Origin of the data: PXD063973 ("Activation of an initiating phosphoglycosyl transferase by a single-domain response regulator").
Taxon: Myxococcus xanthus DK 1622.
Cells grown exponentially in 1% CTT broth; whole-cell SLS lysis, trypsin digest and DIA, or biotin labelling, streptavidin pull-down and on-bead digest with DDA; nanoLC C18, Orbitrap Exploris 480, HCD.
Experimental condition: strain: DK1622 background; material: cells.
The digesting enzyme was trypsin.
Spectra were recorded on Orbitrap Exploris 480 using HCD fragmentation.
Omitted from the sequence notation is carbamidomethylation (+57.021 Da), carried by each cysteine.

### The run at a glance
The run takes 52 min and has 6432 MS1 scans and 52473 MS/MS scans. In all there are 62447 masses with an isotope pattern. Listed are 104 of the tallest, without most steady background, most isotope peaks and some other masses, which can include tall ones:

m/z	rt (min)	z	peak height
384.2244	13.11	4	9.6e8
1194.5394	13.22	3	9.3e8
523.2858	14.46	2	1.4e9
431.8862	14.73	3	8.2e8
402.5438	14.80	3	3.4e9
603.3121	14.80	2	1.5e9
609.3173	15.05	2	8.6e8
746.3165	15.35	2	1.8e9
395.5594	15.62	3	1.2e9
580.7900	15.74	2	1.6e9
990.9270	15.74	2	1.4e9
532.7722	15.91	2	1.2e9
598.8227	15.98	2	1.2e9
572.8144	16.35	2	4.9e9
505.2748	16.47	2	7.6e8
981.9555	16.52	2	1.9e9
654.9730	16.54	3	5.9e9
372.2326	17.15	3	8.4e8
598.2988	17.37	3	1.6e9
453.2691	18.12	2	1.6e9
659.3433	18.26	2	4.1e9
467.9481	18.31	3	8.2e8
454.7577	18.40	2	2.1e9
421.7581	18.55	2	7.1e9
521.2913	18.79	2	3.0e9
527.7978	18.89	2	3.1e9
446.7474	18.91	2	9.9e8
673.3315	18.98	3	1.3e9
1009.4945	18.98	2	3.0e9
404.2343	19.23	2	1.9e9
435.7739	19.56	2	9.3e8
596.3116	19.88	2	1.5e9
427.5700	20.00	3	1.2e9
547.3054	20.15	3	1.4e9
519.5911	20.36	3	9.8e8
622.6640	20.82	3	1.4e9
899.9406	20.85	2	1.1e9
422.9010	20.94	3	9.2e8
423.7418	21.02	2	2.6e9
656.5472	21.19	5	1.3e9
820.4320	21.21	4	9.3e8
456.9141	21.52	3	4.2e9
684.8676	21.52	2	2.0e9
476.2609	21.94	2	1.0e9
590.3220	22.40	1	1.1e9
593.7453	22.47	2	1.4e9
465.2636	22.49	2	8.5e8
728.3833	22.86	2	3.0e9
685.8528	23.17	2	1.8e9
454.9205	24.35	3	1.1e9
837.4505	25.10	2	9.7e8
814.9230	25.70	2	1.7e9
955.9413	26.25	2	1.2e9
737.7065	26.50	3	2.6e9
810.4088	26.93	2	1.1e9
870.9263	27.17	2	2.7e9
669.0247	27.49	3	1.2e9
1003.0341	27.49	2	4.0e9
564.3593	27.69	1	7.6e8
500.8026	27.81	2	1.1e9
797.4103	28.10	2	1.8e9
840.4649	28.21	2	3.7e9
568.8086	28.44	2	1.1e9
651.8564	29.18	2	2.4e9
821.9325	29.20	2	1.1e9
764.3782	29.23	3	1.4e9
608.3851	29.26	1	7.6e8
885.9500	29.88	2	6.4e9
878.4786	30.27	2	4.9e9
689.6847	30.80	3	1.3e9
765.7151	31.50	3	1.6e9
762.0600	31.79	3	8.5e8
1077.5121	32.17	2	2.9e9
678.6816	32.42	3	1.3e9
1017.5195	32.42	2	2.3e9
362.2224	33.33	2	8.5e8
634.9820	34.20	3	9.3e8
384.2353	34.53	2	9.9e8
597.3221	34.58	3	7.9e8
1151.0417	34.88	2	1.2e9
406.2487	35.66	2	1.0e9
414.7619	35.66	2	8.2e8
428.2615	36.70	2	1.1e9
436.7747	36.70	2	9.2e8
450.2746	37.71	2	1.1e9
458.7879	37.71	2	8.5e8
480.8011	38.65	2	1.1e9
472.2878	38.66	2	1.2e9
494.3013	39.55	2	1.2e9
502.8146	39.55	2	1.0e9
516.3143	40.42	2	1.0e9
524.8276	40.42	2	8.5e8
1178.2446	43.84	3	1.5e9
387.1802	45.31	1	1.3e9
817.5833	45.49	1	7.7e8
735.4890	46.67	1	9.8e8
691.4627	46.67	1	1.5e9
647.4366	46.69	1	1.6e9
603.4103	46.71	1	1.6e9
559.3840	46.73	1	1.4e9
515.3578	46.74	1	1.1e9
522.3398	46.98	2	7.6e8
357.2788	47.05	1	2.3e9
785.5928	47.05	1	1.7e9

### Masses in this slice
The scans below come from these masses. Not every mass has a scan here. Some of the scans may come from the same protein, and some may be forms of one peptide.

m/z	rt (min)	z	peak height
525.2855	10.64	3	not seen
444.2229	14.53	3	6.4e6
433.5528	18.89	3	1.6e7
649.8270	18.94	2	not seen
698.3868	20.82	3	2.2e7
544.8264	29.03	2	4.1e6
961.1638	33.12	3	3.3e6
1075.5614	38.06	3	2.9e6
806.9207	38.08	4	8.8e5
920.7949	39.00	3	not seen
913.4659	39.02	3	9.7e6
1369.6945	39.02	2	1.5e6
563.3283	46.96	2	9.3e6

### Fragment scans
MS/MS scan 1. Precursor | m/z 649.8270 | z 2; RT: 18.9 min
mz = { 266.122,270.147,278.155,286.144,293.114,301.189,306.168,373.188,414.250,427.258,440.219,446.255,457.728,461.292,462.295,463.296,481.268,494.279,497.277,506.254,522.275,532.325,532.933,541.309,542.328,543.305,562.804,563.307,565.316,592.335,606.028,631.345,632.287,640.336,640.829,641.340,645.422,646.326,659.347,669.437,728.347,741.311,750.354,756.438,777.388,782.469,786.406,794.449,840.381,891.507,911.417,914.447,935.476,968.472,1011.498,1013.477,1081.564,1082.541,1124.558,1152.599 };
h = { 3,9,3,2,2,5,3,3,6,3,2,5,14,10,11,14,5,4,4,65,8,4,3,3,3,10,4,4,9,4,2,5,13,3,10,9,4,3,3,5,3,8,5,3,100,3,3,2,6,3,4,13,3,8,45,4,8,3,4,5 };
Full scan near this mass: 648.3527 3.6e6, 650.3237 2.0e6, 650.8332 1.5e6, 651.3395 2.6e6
Ions assigned:
| m/z | ion |
|---|---|
| 565.32 | y5 |
| 777.39 | y7 |
| 914.45 | y8 |
| 457.73 | y8++ |
| 1011.50 | y9 |
| 506.25 | y9++ |
| 562.80 | y10++ |
| 522.28 | b5 |
| 270.15 | b3-H2O |
| 640.83 | parent-H2O++ |
| 563.31 | y10++ iso1 |
Putative peptide: SSIPHPDFTAAR - very strong, 99%
Protein: LOR/SDH bifunctional enzyme conserved domain-containing protein (MXAN_0421, Q1DF81)

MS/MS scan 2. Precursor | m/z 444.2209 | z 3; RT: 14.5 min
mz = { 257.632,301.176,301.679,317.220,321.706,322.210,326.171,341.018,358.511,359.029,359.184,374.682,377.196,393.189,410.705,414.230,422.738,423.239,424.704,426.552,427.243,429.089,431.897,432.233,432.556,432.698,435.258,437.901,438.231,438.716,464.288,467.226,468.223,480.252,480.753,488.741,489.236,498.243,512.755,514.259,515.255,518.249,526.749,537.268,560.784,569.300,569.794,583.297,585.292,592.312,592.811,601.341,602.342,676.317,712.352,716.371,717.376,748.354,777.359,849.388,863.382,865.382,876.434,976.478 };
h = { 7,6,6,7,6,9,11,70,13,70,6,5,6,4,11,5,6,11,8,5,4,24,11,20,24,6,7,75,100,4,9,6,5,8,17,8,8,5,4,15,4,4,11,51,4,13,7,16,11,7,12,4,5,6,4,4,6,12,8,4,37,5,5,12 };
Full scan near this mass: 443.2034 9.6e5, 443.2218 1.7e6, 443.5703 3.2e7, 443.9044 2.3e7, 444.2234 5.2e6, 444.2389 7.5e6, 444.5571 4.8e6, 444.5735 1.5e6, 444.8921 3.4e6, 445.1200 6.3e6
Ions assigned:
| m/z | ion |
|---|---|
| 377.20 | y3 |
| 514.26 | y4 |
| 257.63 | y4++ |
| 585.29 | y5 |
| 748.35 | y6 |
| 374.68 | y6++ |
| 863.38 | y7 |
| 976.48 | y8 |
| 488.74 | y8++ |
| 537.27 | y9++ |
| 358.51 | y9+++ |
| 583.30 | b5 |
| 359.18 | y3-H2O |
| 592.31 | y10-H2O++ |
| 326.17 | int. PID |
| 489.24 | int. PIDY |
Putative peptide: EKPIDYAHMAR - strong, 90%
Protein: LOR/SDH bifunctional enzyme conserved domain-containing protein (MXAN_0421, Q1DF81)
Likely co-fragmented peptide: QQLDKDHFGIK, charge 3, m/z 443.57; its peaks: y3 317.22, y4 464.29, y5 601.34, y6 716.37

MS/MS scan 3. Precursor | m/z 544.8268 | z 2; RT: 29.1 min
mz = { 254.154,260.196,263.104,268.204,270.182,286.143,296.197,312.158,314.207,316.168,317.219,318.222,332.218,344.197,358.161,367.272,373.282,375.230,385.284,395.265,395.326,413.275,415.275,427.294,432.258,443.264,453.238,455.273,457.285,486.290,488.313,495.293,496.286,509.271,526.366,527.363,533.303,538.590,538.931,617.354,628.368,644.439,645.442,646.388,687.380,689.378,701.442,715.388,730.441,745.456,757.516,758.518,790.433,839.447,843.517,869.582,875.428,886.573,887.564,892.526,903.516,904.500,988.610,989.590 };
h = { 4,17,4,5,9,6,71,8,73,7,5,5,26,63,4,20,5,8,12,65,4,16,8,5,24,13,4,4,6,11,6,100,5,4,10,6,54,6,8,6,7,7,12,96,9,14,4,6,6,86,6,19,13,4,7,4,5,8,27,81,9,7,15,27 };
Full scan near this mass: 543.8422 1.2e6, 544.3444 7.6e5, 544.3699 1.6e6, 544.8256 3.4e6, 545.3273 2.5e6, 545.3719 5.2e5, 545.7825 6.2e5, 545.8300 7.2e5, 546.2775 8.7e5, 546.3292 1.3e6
Ions assigned:
| m/z | ion |
|---|---|
| 375.23 | y3 |
| 432.26 | y4 |
| 533.30 | y5 |
| 646.39 | y6 |
| 745.46 | y7 |
| 892.53 | y8 |
| 495.29 | y9++ |
| 344.20 | b3 |
| 443.26 | b4 |
| 486.29 | y9-H2O++ |
| 296.20 | int. VLT-H2O |
| 314.21 | int. VLT |
Putative peptide: VPFVLTGSIR - very strong, 99%
Protein: LOR/SDH bifunctional enzyme conserved domain-containing protein (MXAN_0421, Q1DF81)

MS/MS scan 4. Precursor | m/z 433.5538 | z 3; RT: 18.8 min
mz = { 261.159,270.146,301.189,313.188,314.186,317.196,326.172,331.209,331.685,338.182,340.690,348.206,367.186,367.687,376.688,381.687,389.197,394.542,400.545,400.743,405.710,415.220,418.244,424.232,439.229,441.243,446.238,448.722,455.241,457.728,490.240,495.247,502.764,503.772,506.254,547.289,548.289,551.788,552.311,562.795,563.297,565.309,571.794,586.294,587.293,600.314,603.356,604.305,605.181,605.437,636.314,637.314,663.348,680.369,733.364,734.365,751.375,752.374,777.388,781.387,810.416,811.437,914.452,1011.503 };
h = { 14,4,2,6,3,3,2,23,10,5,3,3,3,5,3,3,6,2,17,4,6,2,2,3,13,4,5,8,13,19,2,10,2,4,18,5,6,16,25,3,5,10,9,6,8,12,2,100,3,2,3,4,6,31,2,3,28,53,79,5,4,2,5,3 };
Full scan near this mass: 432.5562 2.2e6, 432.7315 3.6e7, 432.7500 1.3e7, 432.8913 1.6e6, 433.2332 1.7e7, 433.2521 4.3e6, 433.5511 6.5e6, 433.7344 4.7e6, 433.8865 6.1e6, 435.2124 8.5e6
The same neutral mass as scan 1, at another charge and at about the same time. The peaks in common include that scan's y5, y7, y8, y8++, y9, y9++ and y10++.
Ions assigned:
| m/z | ion |
|---|---|
| 317.20 | y3 |
| 418.24 | y4 |
| 565.31 | y5 |
| 777.39 | y7 |
| 389.20 | y7++ |
| 914.45 | y8 |
| 457.73 | y8++ |
| 1011.50 | y9 |
| 506.25 | y9++ |
| 562.80 | y10++ |
| 548.29 | y5-NH3 |
| 448.72 | y8-H2O++ |
| 270.15 | b3-H2O |
| 348.21 | int. IPH |
Putative peptide: SSIPHPDFTAAR - very strong, 99%
Protein: LOR/SDH bifunctional enzyme conserved domain-containing protein (MXAN_0421, Q1DF81)
Likely co-fragmented peptide: LFGTDGVR, charge 2, m/z 432.73; its peaks: b2 261.16, y3 331.21, y4 446.24, y6 604.31, y7 751.38

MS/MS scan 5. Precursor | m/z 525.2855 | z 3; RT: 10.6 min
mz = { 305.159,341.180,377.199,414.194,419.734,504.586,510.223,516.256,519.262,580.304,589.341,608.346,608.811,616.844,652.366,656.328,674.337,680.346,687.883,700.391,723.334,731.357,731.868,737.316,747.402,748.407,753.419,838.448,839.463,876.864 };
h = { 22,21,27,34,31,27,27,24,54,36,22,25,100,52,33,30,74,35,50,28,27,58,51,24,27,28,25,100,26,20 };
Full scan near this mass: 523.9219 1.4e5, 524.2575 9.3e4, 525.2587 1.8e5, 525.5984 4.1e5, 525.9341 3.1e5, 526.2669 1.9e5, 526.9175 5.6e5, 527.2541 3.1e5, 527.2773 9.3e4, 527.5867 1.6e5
Ions assigned: -
Putative peptide: unknown

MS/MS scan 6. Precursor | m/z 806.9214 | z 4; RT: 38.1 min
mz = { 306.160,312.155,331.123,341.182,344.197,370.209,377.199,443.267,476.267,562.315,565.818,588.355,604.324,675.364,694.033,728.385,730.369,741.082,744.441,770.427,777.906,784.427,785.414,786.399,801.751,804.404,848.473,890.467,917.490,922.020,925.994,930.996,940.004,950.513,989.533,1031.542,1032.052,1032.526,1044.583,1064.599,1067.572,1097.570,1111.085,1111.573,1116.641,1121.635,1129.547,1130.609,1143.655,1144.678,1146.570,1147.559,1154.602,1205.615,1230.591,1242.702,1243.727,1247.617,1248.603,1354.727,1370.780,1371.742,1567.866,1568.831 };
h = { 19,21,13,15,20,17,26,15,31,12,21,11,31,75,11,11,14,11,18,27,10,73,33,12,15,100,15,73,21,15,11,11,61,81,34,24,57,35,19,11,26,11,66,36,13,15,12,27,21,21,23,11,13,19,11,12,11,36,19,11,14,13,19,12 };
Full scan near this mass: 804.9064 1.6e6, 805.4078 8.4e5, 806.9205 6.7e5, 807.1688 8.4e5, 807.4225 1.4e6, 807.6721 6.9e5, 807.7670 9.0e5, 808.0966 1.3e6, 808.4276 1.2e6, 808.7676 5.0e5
Ions assigned:
| m/z | ion |
|---|---|
| 306.16 | y2 |
| 377.20 | y3 |
| 476.27 | y4 |
| 604.32 | y5 |
| 675.36 | y6 |
| 804.40 | y7 |
| 917.49 | y8 |
| 1031.54 | y9 |
| 1146.57 | y10 |
| 1247.62 | y11 |
| 344.20 | b3 |
| 443.27 | b4 |
| 1567.87 | b15 |
| 784.43 | b15++ |
| 890.47 | b17++ |
| 940.00 | b18++ |
| 989.53 | b19++ |
| 1097.57 | b21++ |
| 1154.60 | b22++ |
| 786.40 | y7-H2O |
| 1129.55 | y10-NH3 |
| 1230.59 | y11-NH3 |
| 1147.56 | y21-NH3++ |
| 931.00 | b18-H2O++ |
| 312.16 | int. PDV |
Putative peptide: VPFVLTGSIRDDGPLPDVVTDNLEAQVAMR - very strong, 99%
Protein: LOR/SDH bifunctional enzyme conserved domain-containing protein (MXAN_0421, Q1DF81)
Likely co-fragmented peptide: LQQVVWNLLSNAVK, charge 2, m/z 806.46; its peaks: b3 370.21, y9 1044.58, y10 1143.66, y12 1370.78

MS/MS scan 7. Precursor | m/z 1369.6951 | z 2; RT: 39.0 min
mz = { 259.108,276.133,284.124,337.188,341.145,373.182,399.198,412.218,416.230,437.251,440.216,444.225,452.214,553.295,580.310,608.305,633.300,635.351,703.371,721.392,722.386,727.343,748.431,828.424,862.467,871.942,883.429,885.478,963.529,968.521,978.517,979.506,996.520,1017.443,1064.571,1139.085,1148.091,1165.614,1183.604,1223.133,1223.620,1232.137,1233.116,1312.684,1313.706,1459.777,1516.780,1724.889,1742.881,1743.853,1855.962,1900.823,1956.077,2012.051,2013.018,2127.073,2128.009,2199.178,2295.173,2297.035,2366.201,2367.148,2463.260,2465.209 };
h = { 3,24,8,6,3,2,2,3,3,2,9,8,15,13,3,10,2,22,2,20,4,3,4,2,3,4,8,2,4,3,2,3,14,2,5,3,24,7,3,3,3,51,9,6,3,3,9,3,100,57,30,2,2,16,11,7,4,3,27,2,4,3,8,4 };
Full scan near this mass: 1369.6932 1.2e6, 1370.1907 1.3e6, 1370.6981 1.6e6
Ions assigned:
| m/z | ion |
|---|---|
| 437.25 | y3 |
| 635.35 | y5 |
| 748.43 | y6 |
| 862.47 | y7 |
| 963.53 | y8 |
| 1064.57 | y9 |
| 1165.61 | y10 |
| 1312.68 | y11 |
| 1459.78 | y12 |
| 1516.78 | y13 |
| 1742.88 | y15 |
| 871.94 | y15++ |
| 1855.96 | y16 |
| 2012.05 | y18 |
| 2127.07 | y19 |
| 2295.17 | y21 |
| 1148.09 | y21++ |
| 2366.20 | y22 |
| 1183.60 | y22++ |
| 2463.26 | y23 |
| 1232.14 | y23++ |
| 276.13 | b2 |
| 373.18 | b3 |
| 444.23 | b4 |
| 727.34 | b7 |
| 883.43 | b9 |
| 996.52 | b10 |
| 2465.21 | b23 |
| 1724.89 | y15-H2O |
| 1139.09 | y21-H2O++ |
| 1223.13 | y23-H2O++ |
| 1223.62 | y23-NH3++ |
| 259.11 | b2-NH3 |
| 978.52 | b10-H2O |
| 416.23 | a4 |
| 968.52 | a10 |
| 284.12 | int. PAD |
| 337.19 | int. PAPA |
| 341.15 | int. PADG |
| 440.22 | int. PADGV |
| 452.21 | int. PAPAD |
| 553.30 | int. PADGVL |
Putative peptide: FQPAPADGVLPEGFFTTTNLPTYVR - very strong, 99%
Protein: LOR/SDH bifunctional enzyme conserved domain-containing protein (MXAN_0421, Q1DF81)

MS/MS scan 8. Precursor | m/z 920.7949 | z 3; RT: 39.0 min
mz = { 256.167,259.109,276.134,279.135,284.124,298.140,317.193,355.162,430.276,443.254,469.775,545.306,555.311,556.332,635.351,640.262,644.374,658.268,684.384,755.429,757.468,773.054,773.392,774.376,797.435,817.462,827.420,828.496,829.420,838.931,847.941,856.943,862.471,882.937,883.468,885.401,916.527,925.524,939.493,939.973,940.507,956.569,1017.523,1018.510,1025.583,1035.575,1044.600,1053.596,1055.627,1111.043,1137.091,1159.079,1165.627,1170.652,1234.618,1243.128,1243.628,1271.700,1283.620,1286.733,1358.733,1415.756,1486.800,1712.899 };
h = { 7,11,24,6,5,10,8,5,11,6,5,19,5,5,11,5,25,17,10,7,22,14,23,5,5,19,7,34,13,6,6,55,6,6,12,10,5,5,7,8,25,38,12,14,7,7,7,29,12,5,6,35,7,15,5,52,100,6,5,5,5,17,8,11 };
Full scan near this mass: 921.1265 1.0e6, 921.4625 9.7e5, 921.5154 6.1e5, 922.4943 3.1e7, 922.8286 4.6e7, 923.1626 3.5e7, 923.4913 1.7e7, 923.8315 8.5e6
Ions assigned:
| m/z | ion |
|---|---|
| 635.35 | y5 |
| 862.47 | y7 |
| 1165.63 | y10 |
| 882.94 | y15++ |
| 1017.52 | y18++ |
| 1159.08 | y21++ |
| 1243.13 | y23++ |
| 276.13 | b2 |
| 1234.62 | y23-NH3++ |
| 259.11 | b2-NH3 |
| 1283.62 | b13-H2O |
| 1243.63 | y23++ iso1 |
Putative peptide: FQPAPADGVLPEGFFTTTNLPTYVR, carrying a sodium ion in place of a proton (+21.982 Da) at an undetermined site - weak, 40%
Protein: LOR/SDH bifunctional enzyme conserved domain-containing protein (MXAN_0421, Q1DF81), if the peptide is right

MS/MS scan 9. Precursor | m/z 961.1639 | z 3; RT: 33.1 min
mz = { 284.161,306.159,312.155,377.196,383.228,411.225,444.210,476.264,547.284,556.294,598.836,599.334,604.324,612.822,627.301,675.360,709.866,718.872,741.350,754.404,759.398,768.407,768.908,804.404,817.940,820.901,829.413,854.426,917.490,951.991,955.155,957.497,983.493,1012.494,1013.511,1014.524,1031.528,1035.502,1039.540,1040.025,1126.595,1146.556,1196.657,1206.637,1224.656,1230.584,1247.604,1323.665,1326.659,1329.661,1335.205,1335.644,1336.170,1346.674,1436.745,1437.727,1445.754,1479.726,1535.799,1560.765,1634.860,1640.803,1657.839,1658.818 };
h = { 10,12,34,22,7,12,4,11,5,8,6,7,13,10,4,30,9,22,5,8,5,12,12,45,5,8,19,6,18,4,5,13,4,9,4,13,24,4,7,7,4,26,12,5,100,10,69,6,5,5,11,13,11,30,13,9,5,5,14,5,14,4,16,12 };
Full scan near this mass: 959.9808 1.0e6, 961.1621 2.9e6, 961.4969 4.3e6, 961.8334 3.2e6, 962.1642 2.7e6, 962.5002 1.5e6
Relative to scan 6, this peptide measures about 343.19 Da lighter. Shared peaks include that scan's y4, y5, y6, y7, y8, y9, y10 and y11. Moved by the same mass, divided by the ion's charge: scan 6's b15 to 1224.66 (b12 here), b17++ to 718.87 (b14++ here), b18++ to 768.41 (b15++ here), b19++ to 817.94 (b16++ here).
Ions assigned:
| m/z | ion |
|---|---|
| 306.16 | y2 |
| 377.20 | y3 |
| 476.26 | y4 |
| 604.32 | y5 |
| 675.36 | y6 |
| 804.40 | y7 |
| 917.49 | y8 |
| 1031.53 | y9 |
| 1146.56 | y10 |
| 1247.60 | y11 |
| 1346.67 | y12 |
| 1445.75 | y13 |
| 1560.77 | y14 |
| 829.41 | y15++ |
| 957.50 | b9 |
| 1014.52 | b10 |
| 556.29 | b11++ |
| 1224.66 | b12 |
| 1436.75 | b14 |
| 718.87 | b14++ |
| 1535.80 | b15 |
| 768.41 | b15++ |
| 1634.86 | b16 |
| 817.94 | b16++ |
| 1039.54 | b20++ |
| 1013.51 | y9-H2O |
| 1230.58 | y11-NH3 |
| 1640.80 | y15-NH3 |
| 820.90 | y15-NH3++ |
| 1326.66 | y25-NH3++ |
| 547.28 | b11-H2O++ |
| 1206.64 | b12-H2O |
| 709.87 | b14-H2O++ |
| 759.40 | b15-H2O++ |
| 1196.66 | a12 |
| 955.16 | parent-H2O+++ |
| 312.16 | int. PDV |
| 411.23 | int. PDVV |
| 444.21 | int. TDNL |
| 627.30 | int. PDVVTD |
| 768.91 | b15++ iso1 |
Putative peptide: VLTGSIRDDGPLPDVVTDNLEAQVAMR - very strong, 99%
Protein: LOR/SDH bifunctional enzyme conserved domain-containing protein (MXAN_0421, Q1DF81)

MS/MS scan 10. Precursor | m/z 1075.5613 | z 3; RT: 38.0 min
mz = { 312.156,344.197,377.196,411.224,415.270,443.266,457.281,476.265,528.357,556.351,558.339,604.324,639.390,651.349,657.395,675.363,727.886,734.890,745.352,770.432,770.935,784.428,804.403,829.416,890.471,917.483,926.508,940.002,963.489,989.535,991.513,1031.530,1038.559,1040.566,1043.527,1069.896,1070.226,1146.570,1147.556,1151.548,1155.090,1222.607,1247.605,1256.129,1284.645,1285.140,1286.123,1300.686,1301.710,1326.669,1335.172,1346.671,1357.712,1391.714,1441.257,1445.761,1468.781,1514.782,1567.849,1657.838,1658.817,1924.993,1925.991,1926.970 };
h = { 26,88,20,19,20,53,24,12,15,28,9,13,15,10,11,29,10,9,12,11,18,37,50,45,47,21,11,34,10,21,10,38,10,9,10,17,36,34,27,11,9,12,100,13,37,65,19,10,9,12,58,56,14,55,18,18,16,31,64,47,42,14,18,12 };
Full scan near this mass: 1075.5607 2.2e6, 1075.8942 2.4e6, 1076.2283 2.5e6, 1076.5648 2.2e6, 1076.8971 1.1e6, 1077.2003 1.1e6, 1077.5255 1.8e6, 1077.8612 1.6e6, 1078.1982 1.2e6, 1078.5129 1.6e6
Same neutral mass as scan 6, at another charge and at about the same time. Recurring here: that scan's y4, y5, y6, y7, y8, y9, y10 and y11.
Ions assigned:
| m/z | ion |
|---|---|
| 377.20 | y3 |
| 476.27 | y4 |
| 604.32 | y5 |
| 675.36 | y6 |
| 804.40 | y7 |
| 917.48 | y8 |
| 1031.53 | y9 |
| 1146.57 | y10 |
| 1247.61 | y11 |
| 1346.67 | y12 |
| 1445.76 | y13 |
| 1657.84 | y15 |
| 829.42 | y15++ |
| 1924.99 | y18 |
| 1256.13 | y23++ |
| 1284.65 | y24++ |
| 1335.17 | y25++ |
| 1391.71 | y26++ |
| 1441.26 | y27++ |
| 1514.78 | y28++ |
| 344.20 | b3 |
| 443.27 | b4 |
| 556.35 | b5 |
| 657.40 | b6 |
| 1300.69 | b12 |
| 1357.71 | b13 |
| 727.89 | b14++ |
| 1567.85 | b15 |
| 784.43 | b15++ |
| 890.47 | b17++ |
| 940.00 | b18++ |
| 989.54 | b19++ |
| 1147.56 | y21-NH3++ |
| 1326.67 | y25-NH3++ |
| 639.39 | b6-H2O |
| 415.27 | a4 |
| 528.36 | a5 |
| 1069.90 | parent-NH3+++ |
| 312.16 | int. PDV |
| 411.22 | int. PDVV |
| 457.28 | int. PFVL |
| 1070.23 | parent-NH3+++ iso1 |
| 1285.14 | y24++ iso1 |
| 1925.99 | y18 iso1 |
Putative peptide: VPFVLTGSIRDDGPLPDVVTDNLEAQVAMR - very strong, 99%
Protein: LOR/SDH bifunctional enzyme conserved domain-containing protein (MXAN_0421, Q1DF81)

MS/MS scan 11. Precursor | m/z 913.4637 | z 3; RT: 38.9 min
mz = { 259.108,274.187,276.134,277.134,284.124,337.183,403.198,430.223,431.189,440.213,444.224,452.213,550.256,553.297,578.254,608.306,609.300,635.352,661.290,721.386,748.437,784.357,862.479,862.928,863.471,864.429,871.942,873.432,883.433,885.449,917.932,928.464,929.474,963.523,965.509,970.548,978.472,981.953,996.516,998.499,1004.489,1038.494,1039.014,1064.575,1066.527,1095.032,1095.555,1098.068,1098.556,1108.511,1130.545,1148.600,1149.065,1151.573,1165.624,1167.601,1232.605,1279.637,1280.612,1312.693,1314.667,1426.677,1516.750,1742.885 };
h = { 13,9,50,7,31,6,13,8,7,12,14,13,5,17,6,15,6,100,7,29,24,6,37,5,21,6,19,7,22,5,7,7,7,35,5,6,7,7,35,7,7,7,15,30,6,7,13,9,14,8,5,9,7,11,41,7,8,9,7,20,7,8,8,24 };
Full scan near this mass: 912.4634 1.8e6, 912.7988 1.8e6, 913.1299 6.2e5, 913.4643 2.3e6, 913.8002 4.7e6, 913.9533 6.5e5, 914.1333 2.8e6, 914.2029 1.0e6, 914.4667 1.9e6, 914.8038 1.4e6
The same neutral mass as scan 7, at another charge and at about the same time. Recurring here: scan 7's y6, y7, y8, y9, y10, y11, y15 and y15++.
Ions assigned:
| m/z | ion |
|---|---|
| 274.19 | y2 |
| 635.35 | y5 |
| 748.44 | y6 |
| 862.48 | y7 |
| 963.52 | y8 |
| 1064.58 | y9 |
| 1165.62 | y10 |
| 1312.69 | y11 |
| 1742.89 | y15 |
| 871.94 | y15++ |
| 276.13 | b2 |
| 444.22 | b4 |
| 784.36 | b8 |
| 883.43 | b9 |
| 996.52 | b10 |
| 1279.64 | b13 |
| 1148.60 | y10-NH3 |
| 721.39 | y12-H2O++ |
| 862.93 | y15-H2O++ |
| 259.11 | b2-NH3 |
| 284.12 | int. PAD |
| 440.21 | int. PADGV |
| 452.21 | int. PAPAD |
| 553.30 | int. PADGVL |
Putative peptide: FQPAPADGVLPEGFFTTTNLPTYVR - very strong, 99%
Protein: LOR/SDH bifunctional enzyme conserved domain-containing protein (MXAN_0421, Q1DF81)

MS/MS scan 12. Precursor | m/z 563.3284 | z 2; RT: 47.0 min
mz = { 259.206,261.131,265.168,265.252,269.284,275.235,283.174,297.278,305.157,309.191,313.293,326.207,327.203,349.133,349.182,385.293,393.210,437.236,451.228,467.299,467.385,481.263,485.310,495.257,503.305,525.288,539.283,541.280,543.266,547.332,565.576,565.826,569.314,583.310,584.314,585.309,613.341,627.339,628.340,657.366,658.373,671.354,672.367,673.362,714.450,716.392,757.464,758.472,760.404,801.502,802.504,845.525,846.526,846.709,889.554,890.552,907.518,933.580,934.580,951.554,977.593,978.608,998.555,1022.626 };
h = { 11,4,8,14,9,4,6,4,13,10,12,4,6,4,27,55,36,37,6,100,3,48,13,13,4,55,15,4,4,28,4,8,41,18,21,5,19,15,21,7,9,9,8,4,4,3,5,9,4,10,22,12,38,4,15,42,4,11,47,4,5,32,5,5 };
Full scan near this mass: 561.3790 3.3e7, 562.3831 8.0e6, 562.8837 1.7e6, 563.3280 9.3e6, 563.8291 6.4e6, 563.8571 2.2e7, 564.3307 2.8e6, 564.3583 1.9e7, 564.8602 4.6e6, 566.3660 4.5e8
Ions assigned: -
Putative peptide: unidentified

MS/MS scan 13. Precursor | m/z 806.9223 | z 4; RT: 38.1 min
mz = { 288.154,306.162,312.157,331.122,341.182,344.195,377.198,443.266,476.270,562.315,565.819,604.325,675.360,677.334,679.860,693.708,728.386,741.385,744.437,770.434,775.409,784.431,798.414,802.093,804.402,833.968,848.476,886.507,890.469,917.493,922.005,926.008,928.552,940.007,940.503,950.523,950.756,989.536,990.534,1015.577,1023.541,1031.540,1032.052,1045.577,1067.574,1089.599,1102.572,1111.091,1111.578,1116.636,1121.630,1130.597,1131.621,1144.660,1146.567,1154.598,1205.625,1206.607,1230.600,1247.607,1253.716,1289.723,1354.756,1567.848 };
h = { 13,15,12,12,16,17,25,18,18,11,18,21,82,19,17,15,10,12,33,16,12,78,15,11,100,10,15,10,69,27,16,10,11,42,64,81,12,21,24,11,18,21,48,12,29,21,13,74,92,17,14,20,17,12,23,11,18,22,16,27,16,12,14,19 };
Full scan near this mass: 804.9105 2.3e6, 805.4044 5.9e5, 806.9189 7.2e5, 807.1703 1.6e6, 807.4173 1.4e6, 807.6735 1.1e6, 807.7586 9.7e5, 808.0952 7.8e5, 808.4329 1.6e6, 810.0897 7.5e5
Same neutral mass as scan 10, in a different charge state and at about the same time. The peaks in common include scan 10's y4, y5, y6, y7, y8, y9, y10 and y11.
Ions assigned:
| m/z | ion |
|---|---|
| 306.16 | y2 |
| 377.20 | y3 |
| 476.27 | y4 |
| 604.33 | y5 |
| 675.36 | y6 |
| 804.40 | y7 |
| 917.49 | y8 |
| 1031.54 | y9 |
| 1146.57 | y10 |
| 1247.61 | y11 |
| 344.20 | b3 |
| 443.27 | b4 |
| 1567.85 | b15 |
| 784.43 | b15++ |
| 890.47 | b17++ |
| 940.01 | b18++ |
| 989.54 | b19++ |
| 1154.60 | b22++ |
| 1230.60 | y11-NH3 |
| 775.41 | b15-H2O++ |
| 312.16 | int. PDV |
| 940.50 | b18++ iso1 |
Putative peptide: VPFVLTGSIRDDGPLPDVVTDNLEAQVAMR - very strong, 99%
Protein: LOR/SDH bifunctional enzyme conserved domain-containing protein (MXAN_0421, Q1DF81)

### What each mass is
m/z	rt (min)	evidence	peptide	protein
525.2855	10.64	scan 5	unlabelled	-
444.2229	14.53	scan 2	EKPIDYAHMAR	LOR/SDH bifunctional enzyme conserved domain-containing protein (Q1DF81)
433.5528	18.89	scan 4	SSIPHPDFTAAR	LOR/SDH bifunctional enzyme conserved domain-containing protein (Q1DF81)
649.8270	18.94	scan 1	SSIPHPDFTAAR	LOR/SDH bifunctional enzyme conserved domain-containing protein (Q1DF81)
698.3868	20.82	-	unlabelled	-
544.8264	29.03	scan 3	VPFVLTGSIR	LOR/SDH bifunctional enzyme conserved domain-containing protein (Q1DF81)
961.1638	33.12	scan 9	VLTGSIRDDGPLPDVVTDNLEAQVAMR	LOR/SDH bifunctional enzyme conserved domain-containing protein (Q1DF81)
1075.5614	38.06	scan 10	VPFVLTGSIRDDGPLPDVVTDNLEAQVAMR	LOR/SDH bifunctional enzyme conserved domain-containing protein (Q1DF81)
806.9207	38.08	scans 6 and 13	VPFVLTGSIRDDGPLPDVVTDNLEAQVAMR	LOR/SDH bifunctional enzyme conserved domain-containing protein (Q1DF81)
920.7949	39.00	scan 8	FQPAPADGVLPEGFFTTTNLPTYVR plus a sodium ion in place of a proton (+21.982 Da), site not determined (only a guess)	LOR/SDH bifunctional enzyme conserved domain-containing protein (Q1DF81), if the peptide is right
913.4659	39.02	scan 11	FQPAPADGVLPEGFFTTTNLPTYVR	LOR/SDH bifunctional enzyme conserved domain-containing protein (Q1DF81)
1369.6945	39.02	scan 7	FQPAPADGVLPEGFFTTTNLPTYVR	LOR/SDH bifunctional enzyme conserved domain-containing protein (Q1DF81)
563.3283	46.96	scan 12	unlabelled	-

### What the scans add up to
- Scans 1, 2, 3, 4, 6, 7, 9, 10, 11 and 13: 6 peptides of LOR/SDH bifunctional enzyme conserved domain-containing protein (MXAN_0421, Q1DF81). These scans cover residues 2-13, 22-46, 122-132 and 244-273 of its 371 residues. Scan 8 may belong here too.